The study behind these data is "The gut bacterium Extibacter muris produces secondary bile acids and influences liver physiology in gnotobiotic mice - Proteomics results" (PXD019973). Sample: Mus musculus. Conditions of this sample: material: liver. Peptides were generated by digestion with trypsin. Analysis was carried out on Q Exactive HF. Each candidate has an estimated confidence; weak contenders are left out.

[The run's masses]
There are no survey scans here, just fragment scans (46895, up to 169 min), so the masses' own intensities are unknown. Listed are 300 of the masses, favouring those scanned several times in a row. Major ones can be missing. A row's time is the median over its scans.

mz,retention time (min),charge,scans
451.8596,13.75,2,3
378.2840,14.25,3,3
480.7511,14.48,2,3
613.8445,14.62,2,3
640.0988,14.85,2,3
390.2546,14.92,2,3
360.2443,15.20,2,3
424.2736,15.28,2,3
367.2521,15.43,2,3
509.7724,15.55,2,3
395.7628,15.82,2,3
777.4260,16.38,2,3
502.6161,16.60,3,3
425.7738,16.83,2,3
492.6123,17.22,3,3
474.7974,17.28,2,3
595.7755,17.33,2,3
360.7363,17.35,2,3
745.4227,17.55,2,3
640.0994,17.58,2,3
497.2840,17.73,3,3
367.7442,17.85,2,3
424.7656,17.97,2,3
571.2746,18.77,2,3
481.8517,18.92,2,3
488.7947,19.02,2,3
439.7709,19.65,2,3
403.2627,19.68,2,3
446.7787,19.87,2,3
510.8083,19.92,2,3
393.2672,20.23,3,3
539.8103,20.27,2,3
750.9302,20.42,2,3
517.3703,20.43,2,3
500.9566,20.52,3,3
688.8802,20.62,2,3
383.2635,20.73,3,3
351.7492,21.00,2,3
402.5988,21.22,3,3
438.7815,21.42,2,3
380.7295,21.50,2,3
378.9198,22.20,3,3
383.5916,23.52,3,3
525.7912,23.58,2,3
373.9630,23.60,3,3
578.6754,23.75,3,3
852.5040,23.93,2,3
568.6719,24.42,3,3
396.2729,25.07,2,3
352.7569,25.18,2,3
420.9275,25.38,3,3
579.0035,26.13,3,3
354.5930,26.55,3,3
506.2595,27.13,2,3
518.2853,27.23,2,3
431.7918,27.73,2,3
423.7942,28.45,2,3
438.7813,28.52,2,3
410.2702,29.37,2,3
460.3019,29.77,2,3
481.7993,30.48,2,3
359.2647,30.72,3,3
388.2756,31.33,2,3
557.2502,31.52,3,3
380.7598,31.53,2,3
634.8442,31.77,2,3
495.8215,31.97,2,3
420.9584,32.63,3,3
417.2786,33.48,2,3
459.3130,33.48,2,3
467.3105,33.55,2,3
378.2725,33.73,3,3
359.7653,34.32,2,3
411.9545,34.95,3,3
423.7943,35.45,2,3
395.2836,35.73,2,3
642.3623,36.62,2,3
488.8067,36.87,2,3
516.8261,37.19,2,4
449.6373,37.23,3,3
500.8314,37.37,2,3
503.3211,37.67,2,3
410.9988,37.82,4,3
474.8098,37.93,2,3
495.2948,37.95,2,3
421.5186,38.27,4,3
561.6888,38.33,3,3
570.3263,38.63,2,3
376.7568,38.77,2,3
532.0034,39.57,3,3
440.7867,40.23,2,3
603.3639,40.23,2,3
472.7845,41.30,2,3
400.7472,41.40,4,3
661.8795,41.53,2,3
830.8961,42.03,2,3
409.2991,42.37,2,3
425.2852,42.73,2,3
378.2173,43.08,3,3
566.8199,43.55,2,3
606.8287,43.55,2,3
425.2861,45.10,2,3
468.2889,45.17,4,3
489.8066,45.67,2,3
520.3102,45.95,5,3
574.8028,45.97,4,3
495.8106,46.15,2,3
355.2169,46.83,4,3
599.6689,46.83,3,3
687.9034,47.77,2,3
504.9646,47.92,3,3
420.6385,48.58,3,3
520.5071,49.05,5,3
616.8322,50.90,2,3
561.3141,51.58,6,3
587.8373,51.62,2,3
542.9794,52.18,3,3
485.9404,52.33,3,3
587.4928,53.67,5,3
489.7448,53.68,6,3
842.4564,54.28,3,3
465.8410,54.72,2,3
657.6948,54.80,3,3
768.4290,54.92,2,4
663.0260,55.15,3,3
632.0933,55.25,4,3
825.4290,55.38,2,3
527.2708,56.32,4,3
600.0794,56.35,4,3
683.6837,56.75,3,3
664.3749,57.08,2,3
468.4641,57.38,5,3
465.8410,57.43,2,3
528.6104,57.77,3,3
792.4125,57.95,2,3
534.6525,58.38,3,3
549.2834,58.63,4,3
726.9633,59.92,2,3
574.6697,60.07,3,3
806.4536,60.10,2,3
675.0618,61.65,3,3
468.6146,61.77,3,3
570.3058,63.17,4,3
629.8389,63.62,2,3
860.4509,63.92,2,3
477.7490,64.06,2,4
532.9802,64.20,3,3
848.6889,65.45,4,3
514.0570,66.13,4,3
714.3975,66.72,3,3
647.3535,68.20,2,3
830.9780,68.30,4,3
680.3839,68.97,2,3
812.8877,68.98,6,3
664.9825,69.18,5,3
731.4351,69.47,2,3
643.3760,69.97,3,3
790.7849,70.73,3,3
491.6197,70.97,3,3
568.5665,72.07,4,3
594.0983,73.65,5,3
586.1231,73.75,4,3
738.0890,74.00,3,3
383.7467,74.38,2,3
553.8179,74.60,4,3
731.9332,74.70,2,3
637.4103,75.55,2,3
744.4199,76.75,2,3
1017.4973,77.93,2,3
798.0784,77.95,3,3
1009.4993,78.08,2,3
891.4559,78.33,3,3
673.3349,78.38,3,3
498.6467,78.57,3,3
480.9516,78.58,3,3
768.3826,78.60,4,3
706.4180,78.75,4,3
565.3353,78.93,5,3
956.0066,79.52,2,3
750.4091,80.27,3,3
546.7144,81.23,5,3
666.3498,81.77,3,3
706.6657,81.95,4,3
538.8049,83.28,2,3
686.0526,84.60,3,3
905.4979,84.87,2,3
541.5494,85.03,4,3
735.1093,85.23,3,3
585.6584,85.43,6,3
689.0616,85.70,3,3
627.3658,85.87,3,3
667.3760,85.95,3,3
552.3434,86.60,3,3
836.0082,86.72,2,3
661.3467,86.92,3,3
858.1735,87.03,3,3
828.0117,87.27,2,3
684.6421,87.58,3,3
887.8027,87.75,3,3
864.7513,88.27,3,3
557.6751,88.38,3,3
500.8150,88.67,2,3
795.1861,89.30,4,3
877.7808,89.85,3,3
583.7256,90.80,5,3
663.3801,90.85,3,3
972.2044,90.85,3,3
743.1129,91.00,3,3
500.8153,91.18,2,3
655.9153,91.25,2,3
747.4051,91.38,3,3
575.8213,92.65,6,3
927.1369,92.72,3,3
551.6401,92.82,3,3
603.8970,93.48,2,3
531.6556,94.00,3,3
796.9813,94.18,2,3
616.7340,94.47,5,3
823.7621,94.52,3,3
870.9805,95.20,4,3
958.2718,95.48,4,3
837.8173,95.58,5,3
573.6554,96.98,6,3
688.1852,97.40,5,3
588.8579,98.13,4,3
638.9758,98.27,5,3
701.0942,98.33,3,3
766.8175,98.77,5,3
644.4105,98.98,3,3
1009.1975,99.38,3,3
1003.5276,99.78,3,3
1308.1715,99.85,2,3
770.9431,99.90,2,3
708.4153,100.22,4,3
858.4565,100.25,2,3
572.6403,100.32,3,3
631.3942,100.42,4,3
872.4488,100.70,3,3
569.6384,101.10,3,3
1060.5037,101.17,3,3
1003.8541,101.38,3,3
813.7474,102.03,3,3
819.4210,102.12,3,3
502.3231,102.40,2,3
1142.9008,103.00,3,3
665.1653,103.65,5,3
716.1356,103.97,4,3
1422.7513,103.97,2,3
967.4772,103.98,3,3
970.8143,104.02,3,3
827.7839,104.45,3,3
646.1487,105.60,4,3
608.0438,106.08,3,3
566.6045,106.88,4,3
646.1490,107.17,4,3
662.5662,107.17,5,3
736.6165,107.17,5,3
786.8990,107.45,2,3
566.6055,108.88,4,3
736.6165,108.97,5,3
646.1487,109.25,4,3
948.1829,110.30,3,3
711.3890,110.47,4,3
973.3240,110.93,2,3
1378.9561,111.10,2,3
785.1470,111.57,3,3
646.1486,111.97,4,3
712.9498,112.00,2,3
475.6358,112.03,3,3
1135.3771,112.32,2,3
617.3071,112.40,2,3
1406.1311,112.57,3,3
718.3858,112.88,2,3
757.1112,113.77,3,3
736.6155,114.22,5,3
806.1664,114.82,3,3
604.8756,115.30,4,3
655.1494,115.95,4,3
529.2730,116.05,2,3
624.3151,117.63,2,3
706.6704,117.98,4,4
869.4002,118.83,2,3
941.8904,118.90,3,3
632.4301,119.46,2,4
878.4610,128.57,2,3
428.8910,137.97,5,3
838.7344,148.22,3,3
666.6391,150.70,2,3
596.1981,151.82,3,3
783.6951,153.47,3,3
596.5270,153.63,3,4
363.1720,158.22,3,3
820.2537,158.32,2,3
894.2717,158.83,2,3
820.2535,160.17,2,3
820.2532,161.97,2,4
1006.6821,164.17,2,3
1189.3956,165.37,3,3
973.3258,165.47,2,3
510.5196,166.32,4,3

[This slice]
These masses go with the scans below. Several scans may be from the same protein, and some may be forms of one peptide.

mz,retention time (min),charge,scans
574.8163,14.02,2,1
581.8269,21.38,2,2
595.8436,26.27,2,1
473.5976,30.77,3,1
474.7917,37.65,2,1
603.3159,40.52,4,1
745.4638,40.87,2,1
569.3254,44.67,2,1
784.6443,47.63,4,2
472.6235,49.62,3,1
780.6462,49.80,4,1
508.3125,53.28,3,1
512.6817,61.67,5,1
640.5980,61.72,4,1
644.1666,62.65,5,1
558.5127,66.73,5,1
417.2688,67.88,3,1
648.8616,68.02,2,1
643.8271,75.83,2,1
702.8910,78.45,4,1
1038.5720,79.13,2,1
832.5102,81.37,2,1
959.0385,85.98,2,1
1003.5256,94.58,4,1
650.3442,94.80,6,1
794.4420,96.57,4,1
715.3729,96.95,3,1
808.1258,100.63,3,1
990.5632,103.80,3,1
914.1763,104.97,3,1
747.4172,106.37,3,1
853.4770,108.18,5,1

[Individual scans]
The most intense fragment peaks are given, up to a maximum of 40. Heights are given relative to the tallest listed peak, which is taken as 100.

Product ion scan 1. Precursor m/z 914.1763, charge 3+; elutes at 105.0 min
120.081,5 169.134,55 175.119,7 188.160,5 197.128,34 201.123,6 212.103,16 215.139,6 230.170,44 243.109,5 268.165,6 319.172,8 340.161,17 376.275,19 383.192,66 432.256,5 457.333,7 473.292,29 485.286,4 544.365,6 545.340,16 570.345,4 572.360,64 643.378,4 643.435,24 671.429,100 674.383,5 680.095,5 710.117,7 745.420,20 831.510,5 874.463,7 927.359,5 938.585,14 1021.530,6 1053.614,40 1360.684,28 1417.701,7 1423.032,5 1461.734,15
Assignment: DK(tmt)VVPVADIITPNQFEAELLSGR
Certainty: confident, 99%
Peaks accounted for: 175.119 y(1), 319.172 y(3), 432.256 y(4), 545.340 y(5), 674.383 y(6), 745.420 y(7), 874.463 y(8), 1021.530 y(9), 1360.684 y(12), 1461.734 y(13), 473.292 b(2), 572.360 b(3), 671.429 b(4), 938.585 b(7), 1053.614 b(8), 544.365 a(3), 643.435 a(4), 169.134 VP-CO internal, 197.128 VP internal, 201.123 LS internal, 212.103 PN internal, 215.139 IT internal, 243.109 NQ internal, 268.165 PVA internal, 340.161 PNQ internal, 383.192 PVAD internal, 457.333 K(tmt)V internal, 120.081 immonium F, 230.170 cleaved tag

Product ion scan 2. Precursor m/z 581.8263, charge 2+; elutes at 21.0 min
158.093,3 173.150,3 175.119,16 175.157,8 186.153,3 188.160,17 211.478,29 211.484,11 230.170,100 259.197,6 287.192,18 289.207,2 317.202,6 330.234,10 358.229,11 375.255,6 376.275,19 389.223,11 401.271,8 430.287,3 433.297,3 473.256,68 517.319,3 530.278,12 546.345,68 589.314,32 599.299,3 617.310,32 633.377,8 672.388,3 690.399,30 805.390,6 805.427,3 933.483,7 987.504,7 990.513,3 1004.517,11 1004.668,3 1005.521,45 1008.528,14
Assignment: (tmt)-GADGSP(ox)GK(tmt)
Certainty: fairly confident, 90%
Peaks accounted for: 376.275 y(1), 433.297 y(2), 546.345 y(3), 633.377 y(4), 690.399 y(5), 805.427 y(6), 287.192 b(1), 358.229 b(2), 473.256 b(3), 530.278 b(4), 617.310 b(5), 672.388 y(5)-H2O, 599.299 b(5)-H2O, 259.197 a(1), 330.234 a(2), 589.314 a(5), 230.170 cleaved tag

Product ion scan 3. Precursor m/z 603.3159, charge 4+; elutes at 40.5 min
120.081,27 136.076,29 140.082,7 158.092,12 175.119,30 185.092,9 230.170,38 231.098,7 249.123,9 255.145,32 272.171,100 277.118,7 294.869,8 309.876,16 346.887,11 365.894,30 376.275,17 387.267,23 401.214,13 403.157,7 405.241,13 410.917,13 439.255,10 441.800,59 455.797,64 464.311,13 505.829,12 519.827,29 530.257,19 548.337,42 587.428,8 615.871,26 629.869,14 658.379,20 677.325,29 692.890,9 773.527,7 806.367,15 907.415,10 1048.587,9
Assignment: (tmt)-K(tmt)VSHQGYGSTTEFEEPR
Certainty: confident, 99%
Peaks accounted for: 175.119 y(1), 272.171 y(2), 401.214 y(3), 530.257 y(4), 677.325 y(5), 806.367 y(6), 907.415 y(7), 587.428 b(1), 773.527 b(3), 387.267 b(3)^2+, 455.797 b(4)^2+, 519.827 b(5)^2+, 346.887 b(5)^3+, 548.337 b(6)^2+, 365.894 b(6)^3+, 629.869 b(7)^2+, 658.379 b(8)^2+, 439.255 b(8)^3+, 158.092 y(1)-NH3, 255.145 y(2)-NH3, 692.890 b(9)-H2O^2+, 231.098 TE internal, 249.123 EF-CO internal, 277.118 EF internal, 120.081 immonium F, 136.076 immonium Y, 230.170 cleaved tag

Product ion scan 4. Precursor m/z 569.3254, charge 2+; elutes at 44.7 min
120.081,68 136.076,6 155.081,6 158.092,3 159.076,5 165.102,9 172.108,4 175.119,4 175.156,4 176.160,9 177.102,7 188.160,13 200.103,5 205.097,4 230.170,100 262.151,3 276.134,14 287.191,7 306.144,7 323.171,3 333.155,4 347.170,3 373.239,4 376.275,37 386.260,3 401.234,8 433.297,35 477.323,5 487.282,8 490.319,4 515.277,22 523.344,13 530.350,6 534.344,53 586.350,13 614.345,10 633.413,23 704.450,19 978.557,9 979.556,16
Assignment: TGFQAVTGK(tmt)
Certainty: confident, 99%
Peaks accounted for: 376.275 y(1), 433.297 y(2), 534.344 y(3), 633.413 y(4), 704.450 y(5), 159.076 b(2), 306.144 b(3), 172.108 QA-CO internal, 177.102 GF-CO internal, 200.103 QA internal, 205.097 GF internal, 276.134 FQ internal, 333.155 GFQ internal, 347.170 FQA internal, 120.081 immonium F, 230.170 cleaved tag

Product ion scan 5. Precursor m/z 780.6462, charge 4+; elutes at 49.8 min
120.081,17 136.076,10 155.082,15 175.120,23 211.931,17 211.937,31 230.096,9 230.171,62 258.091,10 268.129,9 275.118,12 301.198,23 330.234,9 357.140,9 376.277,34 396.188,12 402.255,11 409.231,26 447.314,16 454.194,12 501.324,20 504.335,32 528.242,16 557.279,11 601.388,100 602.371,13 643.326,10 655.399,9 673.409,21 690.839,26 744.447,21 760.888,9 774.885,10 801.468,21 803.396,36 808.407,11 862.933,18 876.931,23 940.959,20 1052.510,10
Assignment: (tmt)-GAP(ox)GDRGEAGPP(ox)GPAGFAGPP(ox)GADGQPGAK(tmt)
Certainty: doubtful, 30%
Peaks accounted for: 376.277 y(1), 447.314 y(2), 504.335 y(3), 601.388 y(4), 301.198 y(4)^2+, 643.326 b(5), 557.279 b(10)^2+, 690.839 b(13)^2+, 774.885 b(15)^2+, 803.396 b(16)^2+, 876.931 b(17)^2+, 940.959 b(19)^2+, 330.234 a(2), 155.082 GP internal, 268.129 GPP(ox) internal, 357.140 AP(ox)GD internal, 396.188 P(ox)GPAG internal, 454.194 PP(ox)GAD internal, 120.081 immonium F, 230.171 cleaved tag

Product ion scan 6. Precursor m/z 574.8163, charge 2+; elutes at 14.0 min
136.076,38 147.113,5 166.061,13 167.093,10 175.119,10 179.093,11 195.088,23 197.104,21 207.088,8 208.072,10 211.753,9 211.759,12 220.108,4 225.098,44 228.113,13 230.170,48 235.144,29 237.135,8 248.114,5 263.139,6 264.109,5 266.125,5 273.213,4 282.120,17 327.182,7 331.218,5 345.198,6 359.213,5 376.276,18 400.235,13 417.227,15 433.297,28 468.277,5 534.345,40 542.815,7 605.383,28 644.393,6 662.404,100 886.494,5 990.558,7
Assignment: YVSHGATGK(tmt)
Certainty: confident, 99%
Peaks accounted for: 376.276 y(1), 433.297 y(2), 534.345 y(3), 605.383 y(4), 662.404 y(5), 400.235 y(6)^2+, 886.494 y(7), 263.139 b(2), 644.393 y(5)-H2O, 235.144 a(2), 167.093 HG-CO internal, 195.088 HG internal, 197.104 SH-CO internal, 207.088 SH-H2O internal, 225.098 SH internal, 264.109 SHG-H2O internal, 266.125 HGA internal, 282.120 SHG internal, 136.076 immonium Y, 230.170 cleaved tag

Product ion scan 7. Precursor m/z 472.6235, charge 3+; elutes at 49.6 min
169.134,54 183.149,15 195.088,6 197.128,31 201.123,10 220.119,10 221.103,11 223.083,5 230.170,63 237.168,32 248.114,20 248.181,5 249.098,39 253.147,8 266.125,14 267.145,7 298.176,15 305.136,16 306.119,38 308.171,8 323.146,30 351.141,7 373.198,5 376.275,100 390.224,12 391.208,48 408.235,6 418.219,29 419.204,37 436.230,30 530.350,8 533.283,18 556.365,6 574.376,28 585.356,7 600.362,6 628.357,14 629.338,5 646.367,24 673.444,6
Assignment: QHGIPIPVTPK(tmt)
Certainty: confident, 99%
Peaks accounted for: 376.275 y(1), 237.168 y(2)^2+, 574.376 y(3), 673.444 y(4), 266.125 b(2), 323.146 b(3), 436.230 b(4), 533.283 b(5), 267.145 b(5)^2+, 646.367 b(6), 556.365 y(3)-H2O, 248.114 b(2)-H2O, 249.098 b(2)-NH3, 305.136 b(3)-H2O, 306.119 b(3)-NH3, 418.219 b(4)-H2O, 419.204 b(4)-NH3, 628.357 b(6)-H2O, 629.338 b(6)-NH3, 408.235 a(4), 169.134 PV-CO internal, 195.088 HG internal, 197.128 PV internal, 201.123 VT internal, 298.176 PVT internal, 308.171 HGI internal, 230.170 cleaved tag

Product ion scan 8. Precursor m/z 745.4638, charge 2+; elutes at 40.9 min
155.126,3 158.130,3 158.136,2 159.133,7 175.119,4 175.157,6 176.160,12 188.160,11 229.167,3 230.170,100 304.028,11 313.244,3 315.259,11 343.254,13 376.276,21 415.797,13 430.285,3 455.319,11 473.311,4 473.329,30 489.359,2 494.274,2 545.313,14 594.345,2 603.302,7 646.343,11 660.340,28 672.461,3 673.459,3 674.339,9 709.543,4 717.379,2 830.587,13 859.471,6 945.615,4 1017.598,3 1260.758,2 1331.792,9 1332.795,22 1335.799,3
Assignment: (tmt)-LSDDK(tmt)PK(tmt)
Certainty: confident, 99%
Peaks accounted for: 376.276 y(1), 473.329 y(2), 830.587 y(3), 945.615 y(4), 473.311 y(4)^2+, 343.254 b(1), 430.285 b(2), 545.313 b(3), 660.340 b(4), 1017.598 b(5), 455.319 y(2)-H2O, 315.259 a(1), 230.170 cleaved tag

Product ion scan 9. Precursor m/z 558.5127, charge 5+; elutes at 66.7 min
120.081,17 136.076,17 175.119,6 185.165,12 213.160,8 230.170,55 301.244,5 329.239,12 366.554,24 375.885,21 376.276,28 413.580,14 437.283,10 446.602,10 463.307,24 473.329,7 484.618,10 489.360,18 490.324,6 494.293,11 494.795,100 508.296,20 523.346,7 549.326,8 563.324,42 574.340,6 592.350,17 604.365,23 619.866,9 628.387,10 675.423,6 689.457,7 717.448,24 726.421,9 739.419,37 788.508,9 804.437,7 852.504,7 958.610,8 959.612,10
Assignment: (tmt)-TANK(tmt)DHLVNAYNHLFESK(tmt)
Certainty: confident, 99%
Peaks accounted for: 376.276 y(1), 463.307 y(2), 592.350 y(3), 739.419 y(4), 852.504 y(5), 437.283 b(4)^2+, 494.795 b(5)^2+, 563.324 b(6)^2+, 375.885 b(6)^3+, 619.866 b(7)^2+, 413.580 b(7)^3+, 446.602 b(8)^3+, 726.421 b(9)^2+, 484.618 b(9)^3+, 508.296 b(10)^3+, 574.340 y(3)-H2O, 185.165 LV-CO internal, 213.160 LV internal, 120.081 immonium F, 136.076 immonium Y, 230.170 cleaved tag

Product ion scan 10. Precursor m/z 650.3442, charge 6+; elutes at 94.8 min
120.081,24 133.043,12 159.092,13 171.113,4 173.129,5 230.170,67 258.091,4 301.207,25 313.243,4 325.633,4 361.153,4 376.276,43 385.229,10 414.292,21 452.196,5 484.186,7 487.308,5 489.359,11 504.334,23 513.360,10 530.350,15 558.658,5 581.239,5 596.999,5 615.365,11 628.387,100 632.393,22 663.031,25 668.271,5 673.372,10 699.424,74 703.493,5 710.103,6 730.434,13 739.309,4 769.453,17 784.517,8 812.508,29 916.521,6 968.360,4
Assignment: (tmt)-AIVDALPPPC(cam)ESAC(cam)SLPTDVDK(tmt)WFHQQK(tmt)
Certainty: confident, 99%
Peaks accounted for: 376.276 y(1), 504.334 y(2), 632.393 y(3), 769.453 y(4), 385.229 y(4)^2+, 916.521 y(5), 730.434 y(7)^2+, 558.658 y(9)^3+, 596.999 y(10)^3+, 663.031 y(12)^3+, 301.207 b(1), 414.292 b(2), 513.360 b(3), 628.387 b(4), 699.424 b(5), 812.508 b(6), 487.308 y(2)-NH3, 615.365 y(3)-NH3, 784.517 a(6), 258.091 PC(cam) internal, 361.153 C(cam)SL internal, 452.196 PPPC(cam) internal, 484.186 PPC(cam)E internal, 581.239 PPPC(cam)E internal, 668.271 PPPC(cam)ES internal, 120.081 immonium F, 133.043 immonium C(cam), 159.092 immonium W, 230.170 cleaved tag

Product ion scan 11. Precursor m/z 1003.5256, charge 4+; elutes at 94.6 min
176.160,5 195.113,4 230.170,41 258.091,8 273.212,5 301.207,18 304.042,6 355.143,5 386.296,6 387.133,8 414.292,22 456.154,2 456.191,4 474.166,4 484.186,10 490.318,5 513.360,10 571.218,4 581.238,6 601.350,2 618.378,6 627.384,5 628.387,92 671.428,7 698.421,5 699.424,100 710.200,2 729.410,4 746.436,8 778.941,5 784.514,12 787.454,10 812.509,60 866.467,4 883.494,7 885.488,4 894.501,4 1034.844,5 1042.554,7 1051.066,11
Relative to scan 10, this peptide measures about 114.05 Da heavier. The peaks in common include that scan's b(1), b(2), b(3), b(4), b(5) and b(6). Shifted by that mass, divided by the ion's charge: scan 10's y(1) to 490.318 (y(2) here), y(2) to 618.378 (y(3) here), y(3) to 746.436 (y(4) here), y(4) to 883.494 (y(5) here), y(7)^2+ to 787.454 (y(8)^2+ here).
Assignment: (tmt)-AIVDALPPPC(cam)ESAC(cam)SLPTDVDK(tmt)WFHQQK(tmt)N
Certainty: confident, 99%
Peaks accounted for: 490.318 y(2), 618.378 y(3), 746.436 y(4), 883.494 y(5), 787.454 y(8)^2+, 894.501 y(10)^2+, 1051.066 y(13)^2+, 1034.844 y(22)^3+, 301.207 b(1), 414.292 b(2), 513.360 b(3), 628.387 b(4), 699.424 b(5), 812.509 b(6), 601.350 y(3)-NH3, 729.410 y(4)-NH3, 866.467 y(5)-NH3, 778.941 y(8)-NH3^2+, 1042.554 y(13)-NH3^2+, 273.212 a(1), 386.296 a(2), 671.428 a(5), 784.514 a(6), 195.113 PP internal, 258.091 PC(cam) internal, 355.143 PPC(cam) internal, 387.133 PC(cam)E internal, 474.166 PC(cam)ES internal, 484.186 PPC(cam)E internal, 571.218 PPC(cam)ES internal, 581.238 PPPC(cam)E internal, 885.488 PTDVDK(tmt) internal, 230.170 cleaved tag

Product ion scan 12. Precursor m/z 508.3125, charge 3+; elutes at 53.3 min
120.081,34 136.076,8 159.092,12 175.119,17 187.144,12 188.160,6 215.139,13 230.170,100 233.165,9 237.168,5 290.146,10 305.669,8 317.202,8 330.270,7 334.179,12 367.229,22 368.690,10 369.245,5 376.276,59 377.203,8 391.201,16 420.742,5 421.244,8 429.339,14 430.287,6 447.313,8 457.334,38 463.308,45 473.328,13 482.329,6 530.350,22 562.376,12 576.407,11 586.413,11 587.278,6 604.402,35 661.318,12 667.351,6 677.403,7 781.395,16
Assignment: K(tmt)VFIEDVSK(tmt)
Certainty: fairly confident, 90%
Peaks accounted for: 376.276 y(1), 463.308 y(2), 562.376 y(3), 677.403 y(4), 457.334 b(2), 604.402 b(3), 330.270 a(1), 429.339 a(2), 576.407 a(3), 120.081 immonium F, 230.170 cleaved tag

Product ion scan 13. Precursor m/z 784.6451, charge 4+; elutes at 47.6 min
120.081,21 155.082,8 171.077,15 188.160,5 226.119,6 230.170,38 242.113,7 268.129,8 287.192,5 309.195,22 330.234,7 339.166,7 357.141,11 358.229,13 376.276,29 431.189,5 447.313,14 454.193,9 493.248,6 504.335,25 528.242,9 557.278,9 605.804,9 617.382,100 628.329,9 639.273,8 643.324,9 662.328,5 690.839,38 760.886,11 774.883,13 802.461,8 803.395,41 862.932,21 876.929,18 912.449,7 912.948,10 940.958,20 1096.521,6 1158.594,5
Assignment: (tmt)-GAP(ox)GDRGEAGPP(ox)GPAGFAGPP(ox)GADGQP(ox)GAK(tmt)
Certainty: leaning, 70%
Peaks accounted for: 376.276 y(1), 447.313 y(2), 504.335 y(3), 617.382 y(4), 309.195 y(4)^2+, 802.461 y(6), 1158.594 y(10), 628.329 y(11)^2+, 287.192 b(1), 358.229 b(2), 643.324 b(5), 493.248 b(8)^2+, 557.278 b(10)^2+, 605.804 b(11)^2+, 662.328 b(12)^2+, 690.839 b(13)^2+, 774.883 b(15)^2+, 803.395 b(16)^2+, 876.929 b(17)^2+, 912.449 b(18)^2+, 940.958 b(19)^2+, 1096.521 b(10)-NH3, 330.234 a(2), 155.082 GP internal, 171.077 P(ox)G internal, 226.119 AGP internal, 242.113 QP(ox) internal, 268.129 GPP(ox) internal, 339.166 AGPP(ox) internal, 357.141 AP(ox)GD internal, 454.193 PP(ox)GAD internal, 120.081 immonium F, 230.170 cleaved tag, 912.948 b(18)^2+ 13C

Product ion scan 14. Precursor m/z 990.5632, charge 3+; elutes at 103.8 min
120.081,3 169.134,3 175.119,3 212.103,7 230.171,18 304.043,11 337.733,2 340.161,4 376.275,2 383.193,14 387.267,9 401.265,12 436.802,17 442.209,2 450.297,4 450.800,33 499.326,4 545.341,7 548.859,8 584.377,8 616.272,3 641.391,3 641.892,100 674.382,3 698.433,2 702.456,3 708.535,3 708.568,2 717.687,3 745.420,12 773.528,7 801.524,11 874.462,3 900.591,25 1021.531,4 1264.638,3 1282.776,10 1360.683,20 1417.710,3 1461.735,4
Relative to scan 1, the neutral mass is about 229.16 Da heavier. The peaks in common include that scan's y(1), y(5), y(6), y(7), y(8), y(9), y(12) and y(13). Moved by the same mass: that scan's b(2) to 702.456, b(3) to 801.524, b(4) to 900.591, b(8) to 1282.776.
Assignment: (tmt)-DK(tmt)VVPVADIITPNQFEAELLSGR
Certainty: confident, 99%
Peaks accounted for: 175.119 y(1), 545.341 y(5), 674.382 y(6), 745.420 y(7), 874.462 y(8), 1021.531 y(9), 1360.683 y(12), 1461.735 y(13), 702.456 b(2), 801.524 b(3), 401.265 b(3)^2+, 900.591 b(4), 450.800 b(4)^2+, 499.326 b(5)^2+, 548.859 b(6)^2+, 584.377 b(7)^2+, 1282.776 b(8), 641.892 b(8)^2+, 698.433 b(9)^2+, 773.528 a(3), 212.103 PN internal, 340.161 PNQ internal, 383.193 PVAD internal, 616.272 PNQFE internal, 120.081 immonium F, 230.171 cleaved tag

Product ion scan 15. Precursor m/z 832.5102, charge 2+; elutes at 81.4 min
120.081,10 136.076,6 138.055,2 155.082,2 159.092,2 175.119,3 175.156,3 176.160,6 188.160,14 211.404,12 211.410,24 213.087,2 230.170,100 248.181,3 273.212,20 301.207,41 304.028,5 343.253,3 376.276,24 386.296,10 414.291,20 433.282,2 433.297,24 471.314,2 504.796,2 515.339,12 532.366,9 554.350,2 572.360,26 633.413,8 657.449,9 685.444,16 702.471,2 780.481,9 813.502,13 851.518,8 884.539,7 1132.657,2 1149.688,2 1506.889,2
Assignment: (tmt)-AITGIQAFTVGK(tmt)
Certainty: confident, 99%
Peaks accounted for: 376.276 y(1), 433.297 y(2), 532.366 y(3), 633.413 y(4), 780.481 y(5), 851.518 y(6), 1149.688 y(9), 301.207 b(1), 414.291 b(2), 515.339 b(3), 572.360 b(4), 685.444 b(5), 813.502 b(6), 884.539 b(7), 1132.657 b(9), 554.350 b(4)-H2O, 273.212 a(1), 386.296 a(2), 657.449 a(5), 120.081 immonium F, 230.170 cleaved tag

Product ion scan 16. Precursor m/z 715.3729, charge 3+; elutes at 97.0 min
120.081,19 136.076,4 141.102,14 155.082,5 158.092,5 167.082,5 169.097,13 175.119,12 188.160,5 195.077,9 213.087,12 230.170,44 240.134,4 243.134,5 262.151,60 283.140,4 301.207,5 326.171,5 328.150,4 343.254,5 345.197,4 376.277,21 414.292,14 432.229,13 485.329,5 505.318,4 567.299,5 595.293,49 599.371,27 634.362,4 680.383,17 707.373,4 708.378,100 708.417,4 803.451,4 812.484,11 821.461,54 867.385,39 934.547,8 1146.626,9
Assignment: (tmt)-DSYLILETLPTEYDSR
Certainty: confident, 99%
Peaks accounted for: 175.119 y(1), 262.151 y(2), 867.385 y(7), 345.197 b(1), 432.229 b(2), 595.293 b(3), 708.378 b(4), 821.461 b(5), 934.547 b(6), 158.092 y(1)-NH3, 803.451 b(5)-H2O, 1146.626 b(8)-H2O, 567.299 a(3), 680.383 a(4), 243.134 LE internal, 328.150 PTE internal, 136.076 immonium Y, 230.170 cleaved tag

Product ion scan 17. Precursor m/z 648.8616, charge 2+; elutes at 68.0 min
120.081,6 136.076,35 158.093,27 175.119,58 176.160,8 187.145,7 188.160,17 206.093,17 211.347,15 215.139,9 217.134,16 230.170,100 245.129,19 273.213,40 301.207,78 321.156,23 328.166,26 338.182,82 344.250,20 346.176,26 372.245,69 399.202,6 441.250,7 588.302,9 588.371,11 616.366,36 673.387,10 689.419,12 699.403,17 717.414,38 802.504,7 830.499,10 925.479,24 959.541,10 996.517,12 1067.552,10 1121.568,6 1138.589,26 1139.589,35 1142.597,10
Assignment: (tmt)-AAPFTLEYR
Certainty: confident, 99%
Peaks accounted for: 175.119 y(1), 338.182 y(2), 925.479 y(7), 996.517 y(8), 301.207 b(1), 372.245 b(2), 616.366 b(4), 717.414 b(5), 830.499 b(6), 959.541 b(7), 158.093 y(1)-NH3, 321.156 y(2)-NH3, 699.403 b(5)-H2O, 273.213 a(1), 344.250 a(2), 588.371 a(4), 689.419 a(5), 802.504 a(6), 187.145 TL-CO internal, 215.139 TL internal, 217.134 PF-CO internal, 245.129 PF internal, 328.166 PFT-H2O internal, 346.176 PFT internal, 588.302 PFTLE internal, 120.081 immonium F, 136.076 immonium Y, 230.170 cleaved tag

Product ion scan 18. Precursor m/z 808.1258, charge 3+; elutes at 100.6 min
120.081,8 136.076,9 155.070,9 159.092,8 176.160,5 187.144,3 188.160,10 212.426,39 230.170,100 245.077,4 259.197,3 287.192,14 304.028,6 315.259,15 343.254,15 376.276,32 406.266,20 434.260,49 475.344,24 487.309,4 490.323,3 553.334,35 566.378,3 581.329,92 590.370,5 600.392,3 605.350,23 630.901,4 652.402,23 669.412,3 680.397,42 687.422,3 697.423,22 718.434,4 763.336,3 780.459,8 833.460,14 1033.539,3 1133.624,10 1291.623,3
Assignment: (tmt)-IFDIDEAEEAIK(tmt)DVK(tmt)
Certainty: confident, 99%
Peaks accounted for: 376.276 y(1), 475.344 y(2), 590.370 y(3), 566.378 y(6)^2+, 630.901 y(7)^2+, 343.254 b(1), 490.323 b(2), 605.350 b(3), 718.434 b(4), 833.460 b(5), 1033.539 b(7), 1291.623 b(9), 315.259 a(1), 120.081 immonium F, 230.170 cleaved tag

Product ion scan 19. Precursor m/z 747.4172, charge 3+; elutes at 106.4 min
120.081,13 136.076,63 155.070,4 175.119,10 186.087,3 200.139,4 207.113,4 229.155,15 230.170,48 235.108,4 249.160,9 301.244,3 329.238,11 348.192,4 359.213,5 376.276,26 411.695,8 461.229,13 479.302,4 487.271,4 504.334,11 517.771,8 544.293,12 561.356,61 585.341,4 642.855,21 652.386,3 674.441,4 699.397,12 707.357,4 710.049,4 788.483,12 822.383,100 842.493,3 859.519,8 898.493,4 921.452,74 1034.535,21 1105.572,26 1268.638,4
Assignment: (tmt)-EQGYDVIAYLANIGQK(tmt)
Certainty: confident, 99%
Peaks accounted for: 376.276 y(1), 504.334 y(2), 561.356 y(3), 674.441 y(4), 788.483 y(5), 859.519 y(6), 359.213 b(1), 487.271 b(2), 544.293 b(3), 707.357 b(4), 822.383 b(5), 921.452 b(6), 1034.535 b(7), 1105.572 b(8), 1268.638 b(9), 842.493 y(6)-NH3, 186.087 QG internal, 207.113 AY-CO internal, 235.108 AY internal, 348.192 IAY internal, 136.076 immonium Y, 230.170 cleaved tag

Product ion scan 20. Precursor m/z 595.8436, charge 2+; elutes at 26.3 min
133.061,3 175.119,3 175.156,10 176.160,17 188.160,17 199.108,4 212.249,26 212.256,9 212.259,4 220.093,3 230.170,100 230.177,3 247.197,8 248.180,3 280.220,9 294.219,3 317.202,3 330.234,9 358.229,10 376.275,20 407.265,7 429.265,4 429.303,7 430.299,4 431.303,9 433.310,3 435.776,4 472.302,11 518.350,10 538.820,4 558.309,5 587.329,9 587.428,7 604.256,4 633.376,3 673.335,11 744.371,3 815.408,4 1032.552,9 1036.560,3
Assignment: (tmt)-QAEDAAK(tmt)
Certainty: confident, 99%
Peaks accounted for: 376.275 y(1), 518.350 y(3), 633.376 y(4), 358.229 b(1), 429.265 b(2), 558.309 b(3), 673.335 b(4), 744.371 b(5), 815.408 b(6), 429.303 y(2)-H2O, 330.234 a(1), 587.329 p-NH3^2+, 230.170 cleaved tag

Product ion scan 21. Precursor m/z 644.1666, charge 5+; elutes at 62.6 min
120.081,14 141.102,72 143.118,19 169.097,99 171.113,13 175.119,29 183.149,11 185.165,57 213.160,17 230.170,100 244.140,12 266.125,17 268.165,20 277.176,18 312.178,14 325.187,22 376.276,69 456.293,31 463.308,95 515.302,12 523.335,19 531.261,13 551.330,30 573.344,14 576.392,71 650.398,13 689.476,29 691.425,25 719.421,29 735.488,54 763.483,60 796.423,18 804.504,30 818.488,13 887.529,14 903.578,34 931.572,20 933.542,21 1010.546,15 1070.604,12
Assignment: LVSRPPLPAPAVGIGTVHQQQHEDILSK(tmt)
Certainty: confident, 99%
Peaks accounted for: 376.276 y(1), 463.308 y(2), 576.392 y(3), 689.476 y(4), 804.504 y(5), 933.542 y(6), 1070.604 y(7), 796.423 y(11)^2+, 213.160 b(2), 456.293 b(4), 277.176 b(5)^2+, 650.398 b(6), 763.483 b(7), 931.572 b(9), 185.165 a(2), 735.488 a(7), 903.578 a(9), 141.102 PA-CO internal, 143.118 AV-CO internal, 169.097 PA internal, 171.113 AV internal, 244.140 SR internal, 266.125 HQ internal, 268.165 PAV internal, 325.187 PAVG internal, 573.344 PPLPAP internal, 230.170 cleaved tag

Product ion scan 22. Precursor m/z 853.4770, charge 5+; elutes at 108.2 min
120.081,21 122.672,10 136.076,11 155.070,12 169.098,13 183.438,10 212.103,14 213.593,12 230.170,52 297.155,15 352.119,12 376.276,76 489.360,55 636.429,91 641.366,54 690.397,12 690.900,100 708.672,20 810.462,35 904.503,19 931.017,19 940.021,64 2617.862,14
Assignment: (tmt)-FAAEEFK(tmt)VPAATSAIITNDGIGINPAQTAGNVFLK(tmt)
Certainty: tentative, 60%
Peaks accounted for: 376.276 y(1), 489.360 y(2), 636.429 y(3), 641.366 b(7)^2+, 690.900 b(8)^2+, 810.462 b(11)^2+, 904.503 b(13)^2+, 940.021 b(14)^2+, 931.017 b(14)-H2O^2+, 169.098 PA internal, 212.103 NP internal, 297.155 PAQ internal, 120.081 immonium F, 230.170 cleaved tag

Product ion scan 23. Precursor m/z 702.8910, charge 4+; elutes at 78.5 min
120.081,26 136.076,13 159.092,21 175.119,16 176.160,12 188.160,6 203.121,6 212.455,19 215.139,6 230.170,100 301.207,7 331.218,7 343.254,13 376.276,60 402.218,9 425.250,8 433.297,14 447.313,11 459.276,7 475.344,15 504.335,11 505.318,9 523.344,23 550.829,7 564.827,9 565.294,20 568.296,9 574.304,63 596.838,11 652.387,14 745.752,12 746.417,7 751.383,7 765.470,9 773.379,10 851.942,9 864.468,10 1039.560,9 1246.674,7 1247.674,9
Assignment: (tmt)-TQDPAK(tmt)APNSPDVLEIEFK(tmt) with a sodium ion in place of a proton (+21.982 Da); the site is not settled
Certainty: tentative, 40%
Peaks accounted for: 376.276 y(1), 523.344 y(2), 652.387 y(3), 765.470 y(4), 745.752 y(16)^3+, 331.218 b(1), 459.276 b(2), 574.304 b(3), 851.942 b(12)^2+, 120.081 immonium F, 230.170 cleaved tag

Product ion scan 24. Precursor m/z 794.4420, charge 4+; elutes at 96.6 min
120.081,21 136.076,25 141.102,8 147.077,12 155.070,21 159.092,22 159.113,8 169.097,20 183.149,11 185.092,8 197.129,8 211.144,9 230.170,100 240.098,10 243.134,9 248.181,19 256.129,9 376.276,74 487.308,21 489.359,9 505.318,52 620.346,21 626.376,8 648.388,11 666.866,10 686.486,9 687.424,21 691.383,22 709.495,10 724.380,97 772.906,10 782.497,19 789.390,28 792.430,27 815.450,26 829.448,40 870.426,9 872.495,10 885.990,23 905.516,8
Assignment: SSRPVFDWK(tmt)DPLILEEQLTADEK(tmt)
Certainty: fairly confident, 90%
Peaks accounted for: 376.276 y(1), 505.318 y(2), 620.346 y(3), 691.383 y(4), 792.430 y(5), 905.516 y(6), 789.390 b(7), 666.866 b(9)^2+, 724.380 b(10)^2+, 772.906 b(11)^2+, 829.448 b(12)^2+, 885.990 b(13)^2+, 487.308 y(2)-H2O, 147.077 a(2), 183.149 PL-CO internal, 197.129 PV internal, 211.144 PL internal, 243.134 LE internal, 120.081 immonium F, 159.092 immonium W, 230.170 cleaved tag

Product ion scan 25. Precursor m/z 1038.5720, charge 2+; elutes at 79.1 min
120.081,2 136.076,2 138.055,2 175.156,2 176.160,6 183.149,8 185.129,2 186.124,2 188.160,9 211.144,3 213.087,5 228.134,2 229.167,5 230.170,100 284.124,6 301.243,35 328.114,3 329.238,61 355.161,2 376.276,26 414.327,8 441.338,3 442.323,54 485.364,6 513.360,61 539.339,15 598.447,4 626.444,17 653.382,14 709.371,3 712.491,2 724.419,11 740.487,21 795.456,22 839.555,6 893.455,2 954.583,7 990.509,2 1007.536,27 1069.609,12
Assignment: (tmt)-VIAINVDDPDAANYK(tmt)
Certainty: confident, 99%
Peaks accounted for: 376.276 y(1), 539.339 y(2), 653.382 y(3), 724.419 y(4), 795.456 y(5), 1007.536 y(7), 329.238 b(1), 442.323 b(2), 513.360 b(3), 626.444 b(4), 740.487 b(5), 839.555 b(6), 954.583 b(7), 1069.609 b(8), 893.455 y(6)-NH3, 990.509 y(7)-NH3, 301.243 a(1), 414.327 a(2), 485.364 a(3), 598.447 a(4), 712.491 a(5), 185.129 IA internal, 213.087 DP internal, 228.134 IN internal, 284.124 PDA internal, 328.114 DDP internal, 355.161 PDAA internal, 136.076 immonium Y, 230.170 cleaved tag

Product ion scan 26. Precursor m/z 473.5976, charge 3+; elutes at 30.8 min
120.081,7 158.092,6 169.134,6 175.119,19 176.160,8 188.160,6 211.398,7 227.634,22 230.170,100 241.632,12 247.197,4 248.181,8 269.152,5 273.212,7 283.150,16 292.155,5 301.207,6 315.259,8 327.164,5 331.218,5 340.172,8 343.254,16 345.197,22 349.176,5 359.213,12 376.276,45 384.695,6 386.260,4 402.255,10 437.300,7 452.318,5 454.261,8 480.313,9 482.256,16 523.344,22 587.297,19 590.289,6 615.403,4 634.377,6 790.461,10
Assignment: (tmt)-DHTNAQFK(tmt)
Certainty: confident, 99%
Peaks accounted for: 376.276 y(1), 523.344 y(2), 345.197 b(1), 482.256 b(2), 241.632 b(2)^2+, 292.155 b(3)^2+, 349.176 b(4)^2+, 384.695 b(5)^2+, 634.377 y(3)-NH3, 283.150 b(3)-H2O^2+, 340.172 b(4)-H2O^2+, 454.261 a(2), 120.081 immonium F, 230.170 cleaved tag

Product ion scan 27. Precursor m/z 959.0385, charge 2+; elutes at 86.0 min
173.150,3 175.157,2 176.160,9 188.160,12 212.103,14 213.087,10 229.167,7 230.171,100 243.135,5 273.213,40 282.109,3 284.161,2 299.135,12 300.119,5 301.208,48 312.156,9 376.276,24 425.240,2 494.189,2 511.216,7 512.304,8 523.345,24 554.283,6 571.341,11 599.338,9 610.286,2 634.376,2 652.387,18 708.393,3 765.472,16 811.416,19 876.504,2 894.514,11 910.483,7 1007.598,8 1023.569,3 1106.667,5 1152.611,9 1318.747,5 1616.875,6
Assignment: (tmt)-APNSPDVLEIEFK(tmt)
Certainty: confident, 99%
Peaks accounted for: 376.276 y(1), 523.345 y(2), 652.387 y(3), 765.472 y(4), 894.514 y(5), 1007.598 y(6), 1106.667 y(7), 1318.747 y(9), 1616.875 y(12), 301.208 b(1), 512.304 b(3), 599.338 b(4), 811.416 b(6), 910.483 b(7), 1023.569 b(8), 1152.611 b(9), 634.376 y(3)-H2O, 876.504 y(5)-H2O, 273.213 a(1), 571.341 a(4), 212.103 PN internal, 213.087 PD internal, 243.135 LE internal, 282.109 SPD-H2O internal, 299.135 PNS internal, 300.119 SPD internal, 312.156 PDV internal, 425.240 PDVL internal, 511.216 PNSPD internal, 554.283 PDVLE internal, 610.286 PNSPDV internal, 230.171 cleaved tag

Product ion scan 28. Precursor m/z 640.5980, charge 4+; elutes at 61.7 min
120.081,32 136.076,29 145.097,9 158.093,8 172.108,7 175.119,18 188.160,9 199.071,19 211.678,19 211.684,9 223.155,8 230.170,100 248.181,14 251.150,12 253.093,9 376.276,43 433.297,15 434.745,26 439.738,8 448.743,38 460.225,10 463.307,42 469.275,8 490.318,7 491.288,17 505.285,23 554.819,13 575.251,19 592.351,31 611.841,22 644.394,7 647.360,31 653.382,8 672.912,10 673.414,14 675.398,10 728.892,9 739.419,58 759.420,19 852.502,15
Relative to scan 9, the neutral mass is about 229.16 Da lighter. The peaks in common include scan 9's y(1), y(2), y(3), y(4) and y(5). Moved by the same mass, divided by the ion's charge: that scan's b(6)^2+ to 448.743, b(7)^2+ to 505.285, b(9)^2+ to 611.841.
Assignment: TANK(tmt)DHLVNAYNHLFESK(tmt)
Certainty: confident, 99%
Peaks accounted for: 376.276 y(1), 463.307 y(2), 592.351 y(3), 739.419 y(4), 852.502 y(5), 644.394 b(4), 759.420 b(5), 448.743 b(6)^2+, 505.285 b(7)^2+, 554.819 b(8)^2+, 611.841 b(9)^2+, 647.360 b(10)^2+, 728.892 b(11)^2+, 223.155 y(2)-H2O^2+, 439.738 b(6)-H2O^2+, 145.097 a(2), 251.150 HL internal, 253.093 DH internal, 120.081 immonium F, 136.076 immonium Y, 230.170 cleaved tag

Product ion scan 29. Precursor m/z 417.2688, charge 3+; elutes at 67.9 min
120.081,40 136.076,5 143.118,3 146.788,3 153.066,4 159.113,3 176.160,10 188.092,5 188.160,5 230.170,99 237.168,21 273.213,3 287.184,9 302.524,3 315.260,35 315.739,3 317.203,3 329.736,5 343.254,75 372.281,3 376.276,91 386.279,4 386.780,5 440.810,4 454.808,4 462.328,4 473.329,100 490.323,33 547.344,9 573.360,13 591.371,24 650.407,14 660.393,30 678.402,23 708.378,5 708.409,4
Assignment: (tmt)-IFTSVPK(tmt)
Certainty: confident, 99%
Peaks accounted for: 376.276 y(1), 473.329 y(2), 237.168 y(2)^2+, 343.254 b(1), 490.323 b(2), 591.371 b(3), 678.402 b(4), 573.360 b(3)-H2O, 660.393 b(4)-H2O, 315.260 a(1), 462.328 a(2), 650.407 a(4), 120.081 immonium F, 230.170 cleaved tag

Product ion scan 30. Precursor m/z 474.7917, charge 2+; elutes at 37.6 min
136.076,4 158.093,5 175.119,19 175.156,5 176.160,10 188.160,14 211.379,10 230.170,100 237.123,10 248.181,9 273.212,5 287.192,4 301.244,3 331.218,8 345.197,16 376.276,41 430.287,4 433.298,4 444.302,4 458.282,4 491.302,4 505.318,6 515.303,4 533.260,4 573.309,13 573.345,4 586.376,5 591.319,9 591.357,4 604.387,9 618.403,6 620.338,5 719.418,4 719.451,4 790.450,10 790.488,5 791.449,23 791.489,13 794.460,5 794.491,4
Assignment: not identified

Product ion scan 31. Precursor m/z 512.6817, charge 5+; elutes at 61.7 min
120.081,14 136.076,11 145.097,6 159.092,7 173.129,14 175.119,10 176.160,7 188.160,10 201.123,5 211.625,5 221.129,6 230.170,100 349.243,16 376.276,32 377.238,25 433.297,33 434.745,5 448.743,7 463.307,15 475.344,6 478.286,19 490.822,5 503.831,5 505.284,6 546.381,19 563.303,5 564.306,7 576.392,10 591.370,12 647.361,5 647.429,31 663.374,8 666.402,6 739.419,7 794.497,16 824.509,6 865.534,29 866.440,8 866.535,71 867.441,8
Same neutral mass as scan 28, in a different charge state and at about the same time. Shared peaks include scan 28's b(6)^2+, b(7)^2+, b(10)^2+, y(1), y(2) and y(4).
Assignment: TANK(tmt)DHLVNAYNHLFESK(tmt)
Certainty: fairly confident, 90%
Peaks accounted for: 376.276 y(1), 463.307 y(2), 739.419 y(4), 448.743 b(6)^2+, 505.284 b(7)^2+, 647.361 b(10)^2+, 145.097 a(2), 120.081 immonium F, 136.076 immonium Y, 230.170 cleaved tag

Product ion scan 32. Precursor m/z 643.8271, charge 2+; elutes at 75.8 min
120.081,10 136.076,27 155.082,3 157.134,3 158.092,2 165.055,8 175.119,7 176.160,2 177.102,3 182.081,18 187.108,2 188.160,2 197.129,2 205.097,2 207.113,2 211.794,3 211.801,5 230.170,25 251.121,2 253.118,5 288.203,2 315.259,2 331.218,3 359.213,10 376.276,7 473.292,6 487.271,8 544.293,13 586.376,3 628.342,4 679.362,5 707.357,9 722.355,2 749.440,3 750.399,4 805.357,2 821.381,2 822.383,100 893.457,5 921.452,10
Against scan 19, this peptide measures about 953.59 Da lighter. Shared peaks include scan 19's b(1), b(2), b(3), b(4), b(5) and b(6).
Assignment: (tmt)-EQGYDVIAY
Certainty: confident, 99%
Peaks accounted for: 182.081 y(1), 253.118 y(2), 359.213 b(1), 487.271 b(2), 544.293 b(3), 707.357 b(4), 822.383 b(5), 921.452 b(6), 805.357 b(5)-NH3, 331.218 a(1), 679.362 a(4), 893.457 a(6), 136.076 immonium Y, 230.170 cleaved tag

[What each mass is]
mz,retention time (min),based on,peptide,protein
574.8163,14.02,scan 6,YVSHGATGK(tmt),Ass1
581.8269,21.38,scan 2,(tmt)-GADGSP(ox)GK(tmt),Col1a1
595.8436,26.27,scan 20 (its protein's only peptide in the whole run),(tmt)-QAEDAAK(tmt),Uba2 (rests on one peptide)
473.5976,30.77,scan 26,(tmt)-DHTNAQFK(tmt),Ndufs3
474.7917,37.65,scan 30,unassigned,-
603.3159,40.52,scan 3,(tmt)-K(tmt)VSHQGYGSTTEFEEPR,Lrpap1
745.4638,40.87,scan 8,(tmt)-LSDDK(tmt)PK(tmt),Fkbp3
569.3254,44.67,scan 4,TGFQAVTGK(tmt),Eif2s2
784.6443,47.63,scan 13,(tmt)-GAP(ox)GDRGEAGPP(ox)GPAGFAGPP(ox)GADGQP(ox)GAK(tmt) (uncertain),"Col1a1, if the peptide is right"
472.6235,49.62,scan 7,QHGIPIPVTPK(tmt),Ass1
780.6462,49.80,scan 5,(tmt)-GAP(ox)GDRGEAGPP(ox)GPAGFAGPP(ox)GADGQPGAK(tmt) (only a guess),"Col1a1, if the peptide is right"
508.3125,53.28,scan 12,K(tmt)VFIEDVSK(tmt),Ass1
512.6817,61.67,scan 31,TANK(tmt)DHLVNAYNHLFESK(tmt),Fkbp3
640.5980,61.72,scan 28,TANK(tmt)DHLVNAYNHLFESK(tmt),Fkbp3
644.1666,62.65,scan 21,LVSRPPLPAPAVGIGTVHQQQHEDILSK(tmt),Dhtkd1
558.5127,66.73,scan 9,(tmt)-TANK(tmt)DHLVNAYNHLFESK(tmt),Fkbp3
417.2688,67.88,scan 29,(tmt)-IFTSVPK(tmt),Bola3
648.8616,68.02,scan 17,(tmt)-AAPFTLEYR,Ppa1
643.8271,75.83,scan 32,(tmt)-EQGYDVIAY,Ass1
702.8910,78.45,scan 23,"(tmt)-TQDPAK(tmt)APNSPDVLEIEFK(tmt) plus a sodium ion in place of a proton (+21.982 Da), site not determined (only a guess)","Ass1, if the peptide is right"
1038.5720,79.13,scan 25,(tmt)-VIAINVDDPDAANYK(tmt),Ppa1
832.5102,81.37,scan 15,(tmt)-AITGIQAFTVGK(tmt),Gcdh
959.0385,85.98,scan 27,(tmt)-APNSPDVLEIEFK(tmt),Ass1
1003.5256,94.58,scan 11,(tmt)-AIVDALPPPC(cam)ESAC(cam)SLPTDVDK(tmt)WFHQQK(tmt)N,Ppa1
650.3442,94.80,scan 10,(tmt)-AIVDALPPPC(cam)ESAC(cam)SLPTDVDK(tmt)WFHQQK(tmt),Ppa1
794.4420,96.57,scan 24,SSRPVFDWK(tmt)DPLILEEQLTADEK(tmt),Gcdh
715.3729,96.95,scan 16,(tmt)-DSYLILETLPTEYDSR,Psmc3
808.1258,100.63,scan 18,(tmt)-IFDIDEAEEAIK(tmt)DVK(tmt),Eif2s2
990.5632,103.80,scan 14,(tmt)-DK(tmt)VVPVADIITPNQFEAELLSGR,Pdxk
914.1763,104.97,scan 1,DK(tmt)VVPVADIITPNQFEAELLSGR,Pdxk
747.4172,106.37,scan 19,(tmt)-EQGYDVIAYLANIGQK(tmt),Ass1
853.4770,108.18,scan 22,(tmt)-FAAEEFK(tmt)VPAATSAIITNDGIGINPAQTAGNVFLK(tmt) (uncertain),"Ufm1, if the peptide is right"

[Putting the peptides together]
- Scans 4 and 18: 2 peptides of Eukaryotic translation initiation factor 2 subunit 2 (Eif2s2, Q99L45). These scans cover residues 88-102 and 314-322 of its 331 residues.
- Scans 6, 7, 12, 19, 27 and 32: 6 peptides of Argininosuccinate synthase (Ass1, P16460). These scans cover residues 26-41, 58-66, 113-121, 166-176 and 216-228 of its 412 residues. Scan 23 may belong here too.
- Scans 8, 9, 28 and 31: 2 peptides of Peptidyl-prolyl cis-trans isomerase FKBP3 (Fkbp3, Q62446). These scans cover residues 53-70 and 90-96 of its 224 residues.
- Scans 10, 11, 17 and 25: 4 peptides of Inorganic pyrophosphatase (Ppa1, Q9D819). These scans cover residues 10-18, 156-170 and 261-289 of its 289 residues.
- Scans 15 and 24: 2 peptides of Glutaryl-CoA dehydrogenase, mitochondrial (Gcdh, Q60759). These scans cover residues 43-65 and 427-438 of its 438 residues.